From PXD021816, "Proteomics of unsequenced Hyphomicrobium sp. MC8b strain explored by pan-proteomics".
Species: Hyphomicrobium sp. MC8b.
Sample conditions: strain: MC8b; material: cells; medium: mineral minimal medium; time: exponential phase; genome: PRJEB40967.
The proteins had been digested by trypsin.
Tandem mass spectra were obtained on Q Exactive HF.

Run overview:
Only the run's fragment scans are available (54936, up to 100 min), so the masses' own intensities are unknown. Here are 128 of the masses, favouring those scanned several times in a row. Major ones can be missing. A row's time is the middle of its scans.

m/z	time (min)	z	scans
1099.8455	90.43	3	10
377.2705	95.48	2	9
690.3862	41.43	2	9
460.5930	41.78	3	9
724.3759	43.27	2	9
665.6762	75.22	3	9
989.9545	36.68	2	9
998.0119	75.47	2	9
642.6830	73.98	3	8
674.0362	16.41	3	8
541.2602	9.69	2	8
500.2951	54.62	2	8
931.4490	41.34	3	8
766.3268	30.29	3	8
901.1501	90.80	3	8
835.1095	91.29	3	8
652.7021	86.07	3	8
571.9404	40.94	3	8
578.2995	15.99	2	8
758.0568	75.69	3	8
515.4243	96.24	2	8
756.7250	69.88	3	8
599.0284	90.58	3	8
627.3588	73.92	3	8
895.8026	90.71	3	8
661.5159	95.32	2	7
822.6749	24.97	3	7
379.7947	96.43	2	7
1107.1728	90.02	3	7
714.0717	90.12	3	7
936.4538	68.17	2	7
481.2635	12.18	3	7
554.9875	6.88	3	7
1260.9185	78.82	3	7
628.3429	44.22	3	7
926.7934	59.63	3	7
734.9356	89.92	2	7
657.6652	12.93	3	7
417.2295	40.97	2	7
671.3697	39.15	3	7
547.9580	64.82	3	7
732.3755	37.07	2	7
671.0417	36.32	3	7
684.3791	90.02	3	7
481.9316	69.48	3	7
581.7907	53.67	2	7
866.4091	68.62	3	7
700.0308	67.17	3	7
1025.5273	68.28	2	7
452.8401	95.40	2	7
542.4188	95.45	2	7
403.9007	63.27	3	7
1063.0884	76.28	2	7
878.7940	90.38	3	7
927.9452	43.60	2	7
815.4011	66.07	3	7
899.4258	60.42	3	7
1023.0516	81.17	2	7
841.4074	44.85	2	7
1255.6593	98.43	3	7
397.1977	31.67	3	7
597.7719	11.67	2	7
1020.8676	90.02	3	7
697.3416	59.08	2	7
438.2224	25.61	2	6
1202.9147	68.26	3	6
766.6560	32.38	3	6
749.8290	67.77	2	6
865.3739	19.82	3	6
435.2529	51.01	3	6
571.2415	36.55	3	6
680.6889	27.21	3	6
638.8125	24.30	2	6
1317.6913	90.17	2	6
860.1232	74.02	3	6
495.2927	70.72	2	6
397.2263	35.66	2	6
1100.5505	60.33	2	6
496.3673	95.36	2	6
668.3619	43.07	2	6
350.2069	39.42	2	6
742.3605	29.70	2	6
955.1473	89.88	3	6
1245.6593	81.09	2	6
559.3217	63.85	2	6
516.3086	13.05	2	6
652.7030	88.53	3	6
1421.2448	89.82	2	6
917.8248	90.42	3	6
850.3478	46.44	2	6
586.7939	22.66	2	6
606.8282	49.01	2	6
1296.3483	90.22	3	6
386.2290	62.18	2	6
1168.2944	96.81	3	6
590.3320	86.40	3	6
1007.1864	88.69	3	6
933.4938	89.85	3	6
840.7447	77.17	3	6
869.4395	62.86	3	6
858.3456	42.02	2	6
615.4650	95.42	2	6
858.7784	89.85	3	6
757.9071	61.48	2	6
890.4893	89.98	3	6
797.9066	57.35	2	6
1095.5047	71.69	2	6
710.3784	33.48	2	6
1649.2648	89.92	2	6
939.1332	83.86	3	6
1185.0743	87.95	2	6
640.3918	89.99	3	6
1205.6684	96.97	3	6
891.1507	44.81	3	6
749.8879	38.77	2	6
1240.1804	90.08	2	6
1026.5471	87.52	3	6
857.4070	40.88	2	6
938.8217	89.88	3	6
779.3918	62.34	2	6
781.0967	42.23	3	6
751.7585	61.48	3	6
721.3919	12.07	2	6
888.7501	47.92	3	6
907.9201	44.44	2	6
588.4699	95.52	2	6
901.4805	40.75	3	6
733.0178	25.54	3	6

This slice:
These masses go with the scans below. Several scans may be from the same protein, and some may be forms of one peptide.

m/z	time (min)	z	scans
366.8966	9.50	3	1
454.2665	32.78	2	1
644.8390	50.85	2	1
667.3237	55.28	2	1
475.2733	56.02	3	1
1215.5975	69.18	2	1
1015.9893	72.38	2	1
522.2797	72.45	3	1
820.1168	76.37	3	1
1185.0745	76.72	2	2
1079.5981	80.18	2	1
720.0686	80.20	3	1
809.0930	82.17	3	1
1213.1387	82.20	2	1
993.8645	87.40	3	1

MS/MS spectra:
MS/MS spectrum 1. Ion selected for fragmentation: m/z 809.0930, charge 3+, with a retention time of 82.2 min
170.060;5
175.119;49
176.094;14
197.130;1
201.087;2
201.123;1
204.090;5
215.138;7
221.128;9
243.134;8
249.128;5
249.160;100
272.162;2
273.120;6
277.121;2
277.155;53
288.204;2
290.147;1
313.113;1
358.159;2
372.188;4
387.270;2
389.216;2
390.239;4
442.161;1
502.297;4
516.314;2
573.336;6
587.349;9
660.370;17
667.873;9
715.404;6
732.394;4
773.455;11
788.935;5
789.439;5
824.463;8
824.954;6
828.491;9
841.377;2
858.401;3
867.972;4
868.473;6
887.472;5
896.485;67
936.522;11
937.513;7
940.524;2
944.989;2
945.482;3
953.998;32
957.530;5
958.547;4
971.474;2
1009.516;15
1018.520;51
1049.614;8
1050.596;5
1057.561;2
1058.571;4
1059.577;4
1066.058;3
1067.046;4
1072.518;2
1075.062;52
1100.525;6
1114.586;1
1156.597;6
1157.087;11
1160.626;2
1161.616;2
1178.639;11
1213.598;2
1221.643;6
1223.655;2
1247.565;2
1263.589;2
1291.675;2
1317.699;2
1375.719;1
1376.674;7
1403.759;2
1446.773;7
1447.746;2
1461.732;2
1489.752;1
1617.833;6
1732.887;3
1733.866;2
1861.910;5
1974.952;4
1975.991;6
Candidates:
1) LYIEDGSAIERELYLSALVDR	99%
Protein: a variant or close relative of Succinate--CoA ligase [ADP-forming] subunit beta (sucC, A0A1I7NSH0, Hyphomicrobium facile)
Peak annotations:
175.119,y1+
201.123,LS internal
215.138,IE-CO internal
243.134,IE internal
249.160,a2+
272.162,SAI internal
273.120,y2-NH3+
277.155,b2+
290.147,y2+
358.159,IED internal
372.188,y3-NH3+
389.216,y3+
390.239,b3+
502.297,y4+
573.336,y5+
660.370,y6+
667.873,y11++
732.394,y12++
773.455,y7+
788.935,y13++
789.439,y13++ 13C
824.463,y14++
867.972,y15++
868.473,y15++ 13C
887.472,y16-H2O++
896.485,y16++
936.522,y8+
944.989,y17-H2O++
945.482,y17-NH3++
953.998,y17++
1009.516,y18-H2O++
1018.520,y18++
1049.614,y9+
1059.577,b19-H2O++
1066.058,y19-H2O++
1075.062,y19++
1156.597,y20++
1160.626,y10-H2O+
1161.616,y10-NH3+
1178.639,y10+
1317.699,y11-NH3+
1376.674,b12+
1446.773,y12-NH3+
1489.752,b13+

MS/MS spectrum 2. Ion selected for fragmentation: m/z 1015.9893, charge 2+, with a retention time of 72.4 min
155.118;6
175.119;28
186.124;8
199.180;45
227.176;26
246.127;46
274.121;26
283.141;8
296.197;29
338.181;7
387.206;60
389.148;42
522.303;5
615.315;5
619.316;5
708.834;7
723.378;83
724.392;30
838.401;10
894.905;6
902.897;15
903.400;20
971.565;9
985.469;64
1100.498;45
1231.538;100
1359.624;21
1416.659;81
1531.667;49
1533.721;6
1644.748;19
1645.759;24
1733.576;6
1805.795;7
Candidates:
1) LIC[Carbamidomethyl]LDGKMN[Deamidated]FDSNALYR	99%
Protein: Succinate--CoA ligase [ADP-forming] subunit beta (sucC, A0A1I7NSH0, Hyphomicrobium facile)
Peak annotations:
175.119,y1+
186.124,GK internal
199.180,a2+
227.176,b2+
246.127,IC[Carbamidomethyl]-CO internal
274.121,IC[Carbamidomethyl] internal
338.181,y2+
387.206,b3+
389.148,C[Carbamidomethyl]LD internal
522.303,y4+
615.315,b5+
619.316,y5-NH3+
708.834,y12++
723.378,y6+
838.401,y7+
902.897,y15++
903.400,y15++ 13C
985.469,y8+
1100.498,y9+
1231.538,y10+
1359.624,y11+
1416.659,y12+
1531.667,y13+
1644.748,y14+
1645.759,y14+ 13C

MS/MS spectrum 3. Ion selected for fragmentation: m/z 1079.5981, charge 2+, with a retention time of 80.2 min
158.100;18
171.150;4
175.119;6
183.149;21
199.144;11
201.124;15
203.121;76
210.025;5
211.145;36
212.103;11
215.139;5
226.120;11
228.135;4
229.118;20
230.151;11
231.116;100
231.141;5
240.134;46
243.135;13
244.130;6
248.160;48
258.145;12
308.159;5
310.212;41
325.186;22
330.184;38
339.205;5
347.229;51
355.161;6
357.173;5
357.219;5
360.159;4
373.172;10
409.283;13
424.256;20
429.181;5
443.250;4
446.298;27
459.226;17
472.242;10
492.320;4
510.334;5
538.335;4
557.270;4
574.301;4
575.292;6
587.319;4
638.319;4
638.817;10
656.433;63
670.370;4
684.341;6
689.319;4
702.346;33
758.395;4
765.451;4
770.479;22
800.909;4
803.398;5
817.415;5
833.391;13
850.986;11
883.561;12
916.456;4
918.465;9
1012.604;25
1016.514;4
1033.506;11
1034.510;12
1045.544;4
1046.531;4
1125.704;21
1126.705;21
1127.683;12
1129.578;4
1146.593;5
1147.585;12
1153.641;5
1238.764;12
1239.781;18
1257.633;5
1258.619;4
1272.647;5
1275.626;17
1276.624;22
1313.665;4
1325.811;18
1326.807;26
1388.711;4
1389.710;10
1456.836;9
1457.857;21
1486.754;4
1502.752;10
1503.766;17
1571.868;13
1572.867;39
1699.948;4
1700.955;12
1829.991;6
Candidates:
1) MVVEKDMSLLEINPLVVTK	99%
Protein: Succinate--CoA ligase [ADP-forming] subunit beta (sucC, A0A1I7NSH0, Hyphomicrobium facile)
Peak annotations:
171.150,VV-CO internal
183.149,PL-CO internal
199.144,VV internal
201.124,SL internal
203.121,a2+
211.145,PL internal
212.103,NP internal
215.139,LE-CO internal
228.135,IN internal
229.118,VE internal
230.151,y2-H2O+
231.116,b2+
240.134,EK-H2O internal
243.135,LE internal
244.130,KD internal
248.160,y2+
258.145,EK internal
310.212,PLV internal
325.186,INP internal
330.184,b3+
347.229,y3+
355.161,EKD-H2O internal
373.172,EKD internal
409.283,PLVV internal
424.256,NPLV internal
443.250,SLLE internal
446.298,y4+
459.226,b4+
472.242,VEKD internal
587.319,b5+
638.319,b11++
656.433,y6+
684.341,b6-H2O+
702.346,b6+
770.479,y7+
833.391,b7+
883.561,y8+
1012.604,y9+
1033.506,b9+
1034.510,b9+ 13C
1125.704,y10+
1126.705,y10+ 13C
1129.578,b10-NH3+
1146.593,b10+
1238.764,y11+
1257.633,b11-H2O+
1258.619,b11-NH3+
1275.626,b11+
1276.624,b11+ 13C
1325.811,y12+
1326.807,y12+ 13C
1388.711,b12+
1456.836,y13+
1502.752,b13+
1503.766,b13+ 13C
1571.868,y14+
1699.948,y15+

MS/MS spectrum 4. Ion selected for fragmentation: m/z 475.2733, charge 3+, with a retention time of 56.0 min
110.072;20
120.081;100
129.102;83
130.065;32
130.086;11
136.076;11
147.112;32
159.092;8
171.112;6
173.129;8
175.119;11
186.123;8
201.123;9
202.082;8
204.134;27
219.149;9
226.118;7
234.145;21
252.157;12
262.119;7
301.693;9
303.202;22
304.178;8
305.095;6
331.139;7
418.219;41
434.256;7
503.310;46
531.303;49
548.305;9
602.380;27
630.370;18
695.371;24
Candidates:
1) FRNLVVFNSLSK	99%
Protein: Aspartate/methionine/tyrosine aminotransferase (SAMN04488557_3293, A0A1I7NSU7, Hyphomicrobium facile)
Peak annotations:
120.081,imm(F)
129.102,y1-H2O+
130.086,y1-NH3+
147.112,y1+
173.129,SL-CO internal
201.123,SL internal
202.082,NS internal
234.145,y2+
262.119,FN internal
304.178,b2+
418.219,b3+
434.256,y4+
503.310,a4+
531.303,b4+
548.305,y5+
602.380,a5+
630.370,b5+
695.371,y6+

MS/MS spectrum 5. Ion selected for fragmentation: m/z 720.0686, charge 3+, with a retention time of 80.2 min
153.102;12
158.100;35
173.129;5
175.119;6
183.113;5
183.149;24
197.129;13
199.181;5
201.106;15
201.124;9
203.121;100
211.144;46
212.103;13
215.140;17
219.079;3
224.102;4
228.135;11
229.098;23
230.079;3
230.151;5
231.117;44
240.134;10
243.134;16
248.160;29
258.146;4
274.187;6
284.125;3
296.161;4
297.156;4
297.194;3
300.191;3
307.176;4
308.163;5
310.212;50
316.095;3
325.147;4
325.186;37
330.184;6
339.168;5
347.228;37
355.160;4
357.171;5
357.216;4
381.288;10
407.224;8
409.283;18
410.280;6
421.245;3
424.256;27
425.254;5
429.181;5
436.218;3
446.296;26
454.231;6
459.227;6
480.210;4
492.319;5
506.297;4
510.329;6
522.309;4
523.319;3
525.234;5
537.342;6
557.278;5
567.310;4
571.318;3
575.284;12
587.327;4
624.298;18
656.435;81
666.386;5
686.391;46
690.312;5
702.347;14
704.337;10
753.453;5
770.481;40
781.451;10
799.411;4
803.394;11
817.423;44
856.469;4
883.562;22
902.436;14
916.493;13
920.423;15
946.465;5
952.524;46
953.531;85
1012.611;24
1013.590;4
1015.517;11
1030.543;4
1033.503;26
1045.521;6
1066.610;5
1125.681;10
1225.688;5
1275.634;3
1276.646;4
The same neutral mass as scan 3, in a different charge state and at about the same time. Shared peaks include scan 3's y2+, y3+, y4+, y6+, y7+, y8+, y9+ and y10+.
Candidates:
1) MVVEKDMSLLEINPLVVTK	99%
Protein: Succinate--CoA ligase [ADP-forming] subunit beta (sucC, A0A1I7NSH0, Hyphomicrobium facile)
Peak annotations:
203.121,a2+
215.140,y4-NH3++
230.151,y2-H2O+
231.117,b2+
248.160,y2+
300.191,VVT internal
310.212,PLV internal
325.186,INP internal
330.184,b3+
347.228,y3+
357.216,VEK internal
409.283,PLVV internal
424.256,NPLV internal
446.296,y4+
454.231,EINP internal
459.227,b4+
510.329,PLVVT internal
587.327,b5+
656.435,y6+
702.347,b6+
753.453,y7-NH3+
770.481,y7+
883.562,y8+
920.423,b8+
1012.611,y9+
1033.503,b9+
1125.681,y10+
1275.634,b11+
1276.646,b11+ 13C

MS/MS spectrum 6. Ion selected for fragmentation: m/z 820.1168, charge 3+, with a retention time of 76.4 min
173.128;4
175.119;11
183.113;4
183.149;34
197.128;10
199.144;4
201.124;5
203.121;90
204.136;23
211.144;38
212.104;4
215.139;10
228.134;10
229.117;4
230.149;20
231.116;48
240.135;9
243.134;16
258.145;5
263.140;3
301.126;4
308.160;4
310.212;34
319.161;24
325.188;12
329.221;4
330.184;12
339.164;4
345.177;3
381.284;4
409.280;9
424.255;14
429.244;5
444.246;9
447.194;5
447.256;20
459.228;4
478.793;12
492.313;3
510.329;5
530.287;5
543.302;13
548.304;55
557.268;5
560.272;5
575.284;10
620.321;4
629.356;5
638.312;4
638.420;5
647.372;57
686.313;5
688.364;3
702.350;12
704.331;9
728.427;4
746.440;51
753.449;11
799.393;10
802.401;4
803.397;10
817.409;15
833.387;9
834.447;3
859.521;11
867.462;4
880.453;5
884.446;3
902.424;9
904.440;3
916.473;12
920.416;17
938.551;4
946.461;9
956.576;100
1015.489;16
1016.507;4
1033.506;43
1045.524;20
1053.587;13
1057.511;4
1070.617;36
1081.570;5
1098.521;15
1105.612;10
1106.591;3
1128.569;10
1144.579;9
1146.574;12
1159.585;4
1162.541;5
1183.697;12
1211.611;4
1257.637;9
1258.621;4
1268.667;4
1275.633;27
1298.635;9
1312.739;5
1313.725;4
Compared with scan 5, the neutral mass is about 300.14 Da heavier. The peaks in common include that scan's b2+, b3+, b4+, b6+, b8+, b9+ and b11+. Shifted by that mass: that scan's y2+ to 548.304 (y5+ here), y3+ to 647.372 (y6+ here), y4+ to 746.440 (y7+ here), y6+ to 956.576 (y9+ here), y7+ to 1070.617 (y10+ here).
Candidates:
1) MVVEKDMSLLEINPLVVTKDGK	99%
Protein: Succinate--CoA ligase [ADP-forming] subunit beta (sucC, A0A1I7NSH0, Hyphomicrobium facile)
Peak annotations:
173.128,SL-CO internal
183.113,SL-H2O internal
183.149,PL-CO internal
199.144,VV internal
201.124,SL internal
203.121,a2+
204.136,y2+
211.144,PL internal
212.104,NP internal
215.139,LE-CO internal
228.134,IN internal
229.117,VE internal
230.149,TK internal
231.116,b2+
240.135,EK-H2O internal
243.134,LE internal
258.145,EK internal
310.212,PLV internal
319.161,y3+
325.188,INP internal
329.221,VTK internal
330.184,b3+
345.177,TKD internal
409.280,PLVV internal
424.255,NPLV internal
429.244,y4-H2O+
444.246,VTKD internal
447.256,y4+
459.228,b4+
478.793,y9++
510.329,PLVVT internal
530.287,y5-H2O+
548.304,y5+
629.356,y6-H2O+
638.312,b11++
638.420,PLVVTK internal
647.372,y6+
702.350,b6+
728.427,y7-H2O+
746.440,y7+
833.387,b7+
859.521,y8+
920.416,b8+
956.576,y9+
1015.489,b9-H2O+
1033.506,b9+
1053.587,y10-NH3+
1070.617,y10+
1105.612,y20-H2O++
1128.569,b10-H2O+
1146.574,b10+
1183.697,y11+
1275.633,b11+
1312.739,y12+

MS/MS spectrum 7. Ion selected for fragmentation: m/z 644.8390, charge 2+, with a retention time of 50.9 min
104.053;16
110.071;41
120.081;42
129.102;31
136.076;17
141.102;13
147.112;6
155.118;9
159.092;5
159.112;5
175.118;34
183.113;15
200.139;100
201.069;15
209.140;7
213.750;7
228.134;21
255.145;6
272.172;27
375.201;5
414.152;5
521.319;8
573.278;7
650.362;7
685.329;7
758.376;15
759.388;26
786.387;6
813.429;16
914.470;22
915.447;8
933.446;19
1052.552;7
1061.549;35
Candidates:
1) NIFTYEAFRK	98%
Protein: Ceramide glucosyltransferase (SAMN04488557_2101, A0A1I7NGG9, Hyphomicrobium facile)
Peak annotations:
120.081,imm(F)
129.102,y1-H2O+
136.076,imm(Y)
147.112,y1+
200.139,a2+
228.134,b2+
375.201,b3+
521.319,y4+
650.362,y5+
813.429,y6+
914.470,y7+
1061.549,y8+

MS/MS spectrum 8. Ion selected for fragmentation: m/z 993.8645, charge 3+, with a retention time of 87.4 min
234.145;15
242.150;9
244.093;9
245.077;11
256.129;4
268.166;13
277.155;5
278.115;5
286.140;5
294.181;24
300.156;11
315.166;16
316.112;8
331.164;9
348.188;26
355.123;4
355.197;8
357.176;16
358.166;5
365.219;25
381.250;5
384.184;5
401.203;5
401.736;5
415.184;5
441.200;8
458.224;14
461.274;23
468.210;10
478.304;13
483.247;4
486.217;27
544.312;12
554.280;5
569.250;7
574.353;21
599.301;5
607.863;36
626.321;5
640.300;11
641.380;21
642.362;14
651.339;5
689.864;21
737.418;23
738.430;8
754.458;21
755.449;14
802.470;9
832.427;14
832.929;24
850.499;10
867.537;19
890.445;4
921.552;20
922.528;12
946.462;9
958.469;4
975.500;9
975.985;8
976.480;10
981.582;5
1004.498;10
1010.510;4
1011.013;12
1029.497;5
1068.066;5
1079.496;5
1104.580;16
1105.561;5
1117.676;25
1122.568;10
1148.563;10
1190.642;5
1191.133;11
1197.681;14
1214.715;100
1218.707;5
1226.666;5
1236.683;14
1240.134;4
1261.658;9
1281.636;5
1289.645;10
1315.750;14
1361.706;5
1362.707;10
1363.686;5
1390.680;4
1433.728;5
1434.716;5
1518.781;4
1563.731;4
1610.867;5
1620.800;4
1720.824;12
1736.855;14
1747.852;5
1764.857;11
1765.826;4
Candidates: unknown

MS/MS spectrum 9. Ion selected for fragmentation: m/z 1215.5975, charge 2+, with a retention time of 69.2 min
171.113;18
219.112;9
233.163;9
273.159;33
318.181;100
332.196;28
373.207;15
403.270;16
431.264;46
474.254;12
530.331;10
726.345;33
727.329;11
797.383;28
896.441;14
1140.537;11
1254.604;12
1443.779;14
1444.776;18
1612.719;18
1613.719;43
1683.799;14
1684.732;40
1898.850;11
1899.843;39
Candidates:
1) VAFIVSEAGGMNIEDVAHDTPEK at M+1	90%
Protein: Succinate--CoA ligase [ADP-forming] subunit beta (sucC, A0A1I7NSH0, Hyphomicrobium facile)
Peak annotations:
171.113,b2+
219.112,AF internal
318.181,b3+
332.196,AFI internal
373.207,y3+
403.270,a4+
431.264,b4+
474.254,y4+
530.331,b5+
726.345,y6+
797.383,y7+
896.441,y8+
1140.537,y10+
1612.719,y15+
1613.719,y15+ 13C
1899.843,y18+

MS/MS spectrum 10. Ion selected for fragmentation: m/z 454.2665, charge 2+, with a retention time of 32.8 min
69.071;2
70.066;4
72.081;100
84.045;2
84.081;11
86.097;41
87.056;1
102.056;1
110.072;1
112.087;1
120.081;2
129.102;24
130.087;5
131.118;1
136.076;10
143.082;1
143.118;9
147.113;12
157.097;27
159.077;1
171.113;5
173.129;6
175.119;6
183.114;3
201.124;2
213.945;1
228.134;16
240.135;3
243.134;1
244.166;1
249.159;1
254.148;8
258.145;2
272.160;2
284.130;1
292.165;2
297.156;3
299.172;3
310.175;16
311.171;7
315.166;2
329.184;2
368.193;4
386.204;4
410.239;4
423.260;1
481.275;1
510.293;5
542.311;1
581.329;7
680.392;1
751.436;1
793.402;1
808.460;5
Candidates:
1) VGAVASIYK	99%
Protein: Ceramide glucosyltransferase (SAMN04488557_2101, A0A1I7NGG9, Hyphomicrobium facile)
Peak annotations:
72.081,imm(V)
84.081,imm(K-NH3)
86.097,imm(L/I)
129.102,a2+
130.087,y1-NH3+
136.076,imm(Y)
143.118,AV-CO internal
147.113,y1+
157.097,b2+
159.077,AS internal
171.113,AV internal
173.129,SI-CO internal
183.114,SI-H2O internal
201.124,SI internal
228.134,b3+
240.135,VAS-H2O internal
254.148,ASI-H2O internal
258.145,VAS internal
272.160,ASI internal
292.165,y2-H2O+
299.172,GAVA internal
310.175,y2+
329.184,AVAS internal
423.260,y3+
510.293,y4+
581.329,y5+
680.392,y6+
751.436,y7+
808.460,y8+

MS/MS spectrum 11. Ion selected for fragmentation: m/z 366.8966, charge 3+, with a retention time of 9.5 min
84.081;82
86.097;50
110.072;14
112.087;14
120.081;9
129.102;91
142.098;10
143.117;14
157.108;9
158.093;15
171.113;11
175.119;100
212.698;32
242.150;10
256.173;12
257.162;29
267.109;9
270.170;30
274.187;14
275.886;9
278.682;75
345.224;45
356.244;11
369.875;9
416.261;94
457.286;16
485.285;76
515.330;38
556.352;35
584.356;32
Candidates:
1) RKAEVVAAVR	99%
Protein: DUF1153 domain-containing protein (SAMN04488557_0800, A0A1I7MZ14, Hyphomicrobium facile)
Peak annotations:
84.081,imm(K-NH3)
112.087,imm(R-NH3)
143.117,VA-CO internal
157.108,y1-H2O+
158.093,y1-NH3+
171.113,VA internal
175.119,y1+
242.150,VAA internal
257.162,y2-NH3+
274.187,y2+
345.224,y3+
356.244,b3+
416.261,y4+
457.286,a4+
485.285,b4+
515.330,y5+
584.356,b5+

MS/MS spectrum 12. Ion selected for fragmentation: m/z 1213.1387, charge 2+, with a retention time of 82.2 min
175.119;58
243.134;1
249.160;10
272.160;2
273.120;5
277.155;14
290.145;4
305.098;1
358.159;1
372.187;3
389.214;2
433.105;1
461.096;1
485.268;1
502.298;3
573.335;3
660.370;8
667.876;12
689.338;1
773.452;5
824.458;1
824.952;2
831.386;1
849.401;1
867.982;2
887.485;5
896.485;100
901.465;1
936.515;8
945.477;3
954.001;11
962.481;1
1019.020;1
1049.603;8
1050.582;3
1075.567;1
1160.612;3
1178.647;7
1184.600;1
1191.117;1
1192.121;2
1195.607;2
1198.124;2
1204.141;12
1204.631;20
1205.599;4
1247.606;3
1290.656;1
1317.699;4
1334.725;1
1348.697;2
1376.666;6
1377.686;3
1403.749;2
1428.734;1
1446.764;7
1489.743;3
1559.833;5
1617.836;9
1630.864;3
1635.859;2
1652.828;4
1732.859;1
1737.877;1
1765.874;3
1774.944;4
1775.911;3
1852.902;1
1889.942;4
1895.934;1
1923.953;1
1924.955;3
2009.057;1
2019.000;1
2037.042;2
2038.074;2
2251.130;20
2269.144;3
The same neutral mass as scan 1, in a different charge state and at about the same time. The peaks in common include scan 1's y8+, y9+, y10+, y11++, y14++, y15++, y16++ and y17++.
Candidates:
1) LYIEDGSAIERELYLSALVDR	99%
Protein: a variant or close relative of Succinate--CoA ligase [ADP-forming] subunit beta (sucC, A0A1I7NSH0, Hyphomicrobium facile)
Peak annotations:
175.119,y1+
243.134,IE internal
249.160,a2+
272.160,SAI internal
273.120,y2-NH3+
277.155,b2+
290.145,y2+
358.159,IED internal
372.187,y3-NH3+
389.214,y3+
485.268,y4-NH3+
502.298,y4+
573.335,y5+
660.370,y6+
667.876,y11++
773.452,y7+
824.458,y14++
831.386,b8-H2O+
849.401,b8+
867.982,y15++
887.485,y16-H2O++
896.485,y16++
936.515,y8+
945.477,y17-NH3++
954.001,y17++
962.481,b9+
1019.020,b18++
1049.603,y9+
1160.612,y10-H2O+
1178.647,y10+
1204.141,precursor-H2O++
1204.631,precursor-NH3++
1247.606,b11+
1317.699,y11-NH3+
1334.725,y11+
1376.666,b12+
1446.764,y12-NH3+
1489.743,b13+
1559.833,y13-NH3+
1630.864,y14-NH3+
1652.828,b14+
1765.874,b15+
1774.944,y16-NH3+
1852.902,b16+
1889.942,y17-NH3+
1923.953,b17+
1924.955,b17+ 13C
2009.057,a18+
2019.000,y18-NH3+
2037.042,b18+
2251.130,b20+

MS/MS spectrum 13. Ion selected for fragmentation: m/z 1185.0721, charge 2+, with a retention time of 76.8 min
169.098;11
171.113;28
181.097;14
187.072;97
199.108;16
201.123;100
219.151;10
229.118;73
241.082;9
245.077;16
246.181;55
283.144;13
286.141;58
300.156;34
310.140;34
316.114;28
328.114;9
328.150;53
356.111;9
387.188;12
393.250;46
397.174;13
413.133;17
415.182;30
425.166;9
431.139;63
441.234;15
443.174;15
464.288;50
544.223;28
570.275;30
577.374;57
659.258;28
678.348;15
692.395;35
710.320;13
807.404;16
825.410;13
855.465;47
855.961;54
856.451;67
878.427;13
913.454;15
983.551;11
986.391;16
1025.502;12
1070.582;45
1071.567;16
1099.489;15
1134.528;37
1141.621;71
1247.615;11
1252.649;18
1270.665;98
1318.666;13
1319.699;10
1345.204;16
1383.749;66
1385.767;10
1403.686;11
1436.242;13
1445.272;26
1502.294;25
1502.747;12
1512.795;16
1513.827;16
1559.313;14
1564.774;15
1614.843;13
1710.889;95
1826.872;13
Candidates:
1) DLGEEDPTEIEASKYDLAFVK	99%
Protein: Succinate--CoA ligase [ADP-forming] subunit beta (sucC, A0A1I7NSH0, Hyphomicrobium facile)
Peak annotations:
171.113,LG internal
181.097,PT-H2O internal
187.072,GE internal
199.108,PT internal
201.123,a2+
229.118,b2+
245.077,ED internal
246.181,y2+
286.141,b3+
300.156,LGE internal
310.140,PTE-H2O internal
316.114,GEE internal
328.150,PTE internal
387.188,a4+
393.250,y3+
397.174,b4-H2O+
415.182,b4+
431.139,GEED internal
441.234,PTEI internal
443.174,EDPT internal
464.288,y4+
544.223,b5+
570.275,PTEIE internal
577.374,y5+
659.258,b6+
692.395,y6+
855.465,y7+
855.961,y15++
913.454,y16++
983.551,y8+
986.391,b9+
1070.582,y9+
1099.489,b10+
1141.621,y10+
1252.649,y11-H2O+
1270.665,y11+
1383.749,y12+
1512.795,y13+
1710.889,y15+

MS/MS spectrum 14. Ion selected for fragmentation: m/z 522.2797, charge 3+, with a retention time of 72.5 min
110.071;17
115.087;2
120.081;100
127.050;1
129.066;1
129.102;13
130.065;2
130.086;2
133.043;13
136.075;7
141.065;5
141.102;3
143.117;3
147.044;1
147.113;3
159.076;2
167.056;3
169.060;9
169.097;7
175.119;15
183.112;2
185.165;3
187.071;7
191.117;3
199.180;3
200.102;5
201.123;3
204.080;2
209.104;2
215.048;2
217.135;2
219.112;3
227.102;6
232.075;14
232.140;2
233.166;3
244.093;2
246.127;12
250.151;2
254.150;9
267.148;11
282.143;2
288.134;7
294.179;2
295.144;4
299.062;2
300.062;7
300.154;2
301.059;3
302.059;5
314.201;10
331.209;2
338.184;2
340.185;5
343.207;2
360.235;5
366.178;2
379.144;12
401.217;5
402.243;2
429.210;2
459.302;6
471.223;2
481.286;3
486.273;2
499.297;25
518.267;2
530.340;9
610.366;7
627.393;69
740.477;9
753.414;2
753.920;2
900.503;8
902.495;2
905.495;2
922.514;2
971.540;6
Candidates:
1) EGLFFAC[Carbamidomethyl]LPAVGRK	99%
Protein: Aspartate/methionine/tyrosine aminotransferase (SAMN04488557_3293, A0A1I7NSU7, Hyphomicrobium facile)
Peak annotations:
120.081,imm(F)
129.102,y1-H2O+
130.086,y1-NH3+
133.043,imm(C(cam))
141.102,PA-CO internal
147.113,y1+
159.076,a2+
169.060,b2-H2O+
169.097,PA internal
187.071,b2+
191.117,FA-CO internal
204.080,AC[Carbamidomethyl]-CO internal
219.112,FA internal
232.075,AC[Carbamidomethyl] internal
267.148,FF-CO internal
282.143,b3-H2O+
295.144,FF internal
300.154,b3+
314.201,y6++
343.207,y3-NH3+
360.235,y3+
366.178,FFA internal
379.144,FAC[Carbamidomethyl] internal
429.210,b4-H2O+
459.302,y4+
481.286,PAVGR internal
486.273,y9++
530.340,y5+
610.366,y6-NH3+
627.393,y6+
740.477,y7+
900.503,y8+
971.540,y9+

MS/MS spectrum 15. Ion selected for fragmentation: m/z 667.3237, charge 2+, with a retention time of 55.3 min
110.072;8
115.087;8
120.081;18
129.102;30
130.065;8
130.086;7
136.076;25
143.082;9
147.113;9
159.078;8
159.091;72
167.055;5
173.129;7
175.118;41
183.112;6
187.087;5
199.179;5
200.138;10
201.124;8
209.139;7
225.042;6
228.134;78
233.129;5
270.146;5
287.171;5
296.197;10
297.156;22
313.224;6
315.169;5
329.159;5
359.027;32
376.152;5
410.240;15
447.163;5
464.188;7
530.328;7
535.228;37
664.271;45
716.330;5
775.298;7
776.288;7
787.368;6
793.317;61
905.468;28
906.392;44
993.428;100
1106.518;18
Candidates:
1) GGLLSIEEAC[Carbamidomethyl]ER	99%
Protein: DUF1153 domain-containing protein (SAMN04488557_0800, A0A1I7MZ14, Hyphomicrobium facile)
Peak annotations:
173.129,LS-CO internal
175.118,y1+
183.112,LS-H2O internal
200.138,a3+
201.124,LS internal
228.134,b3+
410.240,b5-H2O+
447.163,y3-NH3+
464.188,y3+
535.228,y4+
664.271,y5+
775.298,y6-H2O+
776.288,y6-NH3+
793.317,y6+
906.392,y7+
993.428,y8+
1106.518,y9+

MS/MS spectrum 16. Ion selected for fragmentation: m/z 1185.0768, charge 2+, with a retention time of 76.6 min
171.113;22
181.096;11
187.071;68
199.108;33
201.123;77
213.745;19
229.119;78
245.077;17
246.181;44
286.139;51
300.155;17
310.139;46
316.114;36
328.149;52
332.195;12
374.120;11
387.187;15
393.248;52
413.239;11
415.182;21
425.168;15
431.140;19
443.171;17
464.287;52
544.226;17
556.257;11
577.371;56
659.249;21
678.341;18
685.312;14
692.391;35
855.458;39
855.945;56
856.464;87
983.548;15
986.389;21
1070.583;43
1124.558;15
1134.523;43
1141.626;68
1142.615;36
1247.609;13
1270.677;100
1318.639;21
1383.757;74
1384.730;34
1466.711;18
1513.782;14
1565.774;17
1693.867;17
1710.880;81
Same precursor as scan 13 and at about the same time. The peaks in common include scan 13's y7+, y8+, y9+, y10+, y11+, y12+, y15+ and y15++.
Candidates:
1) DLGEEDPTEIEASKYDLAFVK	99%
Protein: Succinate--CoA ligase [ADP-forming] subunit beta (sucC, A0A1I7NSH0, Hyphomicrobium facile)
Peak annotations:
171.113,LG internal
181.096,PT-H2O internal
187.071,GE internal
199.108,PT internal
201.123,a2+
229.119,b2+
245.077,ED internal
246.181,y2+
286.139,b3+
300.155,LGE internal
310.139,PTE-H2O internal
316.114,GEE internal
328.149,PTE internal
332.195,LAF internal
374.120,EED internal
387.187,a4+
393.248,y3+
415.182,b4+
431.140,GEED internal
464.287,y4+
544.226,b5+
577.371,y5+
659.249,b6+
692.391,y6+
855.458,y7+
855.945,y15++
983.548,y8+
986.389,b9+
1070.583,y9+
1141.626,y10+
1270.677,y11+
1383.757,y12+
1693.867,y15-NH3+
1710.880,y15+

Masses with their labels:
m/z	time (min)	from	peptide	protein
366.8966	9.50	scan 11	RKAEVVAAVR	DUF1153 domain-containing protein (A0A1I7MZ14)
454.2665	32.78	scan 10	VGAVASIYK	Ceramide glucosyltransferase (A0A1I7NGG9)
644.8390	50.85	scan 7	NIFTYEAFRK	Ceramide glucosyltransferase (A0A1I7NGG9)
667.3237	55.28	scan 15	GGLLSIEEAC[Carbamidomethyl]ER	DUF1153 domain-containing protein (A0A1I7MZ14)
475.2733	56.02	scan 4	FRNLVVFNSLSK	Aspartate/methionine/tyrosine aminotransferase (A0A1I7NSU7)
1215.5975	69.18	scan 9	VAFIVSEAGGMNIEDVAHDTPEK at M+1	sucC
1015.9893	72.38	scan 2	LIC[Carbamidomethyl]LDGKMN[Deamidated]FDSNALYR	sucC
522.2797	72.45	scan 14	EGLFFAC[Carbamidomethyl]LPAVGRK	Aspartate/methionine/tyrosine aminotransferase (A0A1I7NSU7)
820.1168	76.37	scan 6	MVVEKDMSLLEINPLVVTKDGK	sucC
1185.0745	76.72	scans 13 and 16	DLGEEDPTEIEASKYDLAFVK	sucC
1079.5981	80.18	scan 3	MVVEKDMSLLEINPLVVTK	sucC
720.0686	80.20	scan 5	MVVEKDMSLLEINPLVVTK	sucC
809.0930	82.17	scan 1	LYIEDGSAIERELYLSALVDR	a variant or close relative of sucC
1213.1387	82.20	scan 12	LYIEDGSAIERELYLSALVDR	a variant or close relative of sucC
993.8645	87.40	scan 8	unknown	-

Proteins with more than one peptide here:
- Scans 1, 2, 3, 5, 6, 9, 12, 13 and 16: 6 peptides of Succinate--CoA ligase [ADP-forming] subunit beta (sucC, A0A1I7NSH0, Hyphomicrobium facile) or of its close relatives.
- Scans 4 and 14: 2 peptides of Aspartate/methionine/tyrosine aminotransferase (SAMN04488557_3293, A0A1I7NSU7, Hyphomicrobium facile). These scans cover residues 105-118 and 239-250 of its 403 residues.
- Scans 7 and 10: 2 peptides of Ceramide glucosyltransferase (SAMN04488557_2101, A0A1I7NGG9, Hyphomicrobium facile). These scans cover residues 163-171 and 369-378 of its 402 residues.
- Scans 11 and 15: 2 peptides of DUF1153 domain-containing protein (SAMN04488557_0800, A0A1I7MZ14, Hyphomicrobium facile). These scans cover residues 38-59 of its 92 residues.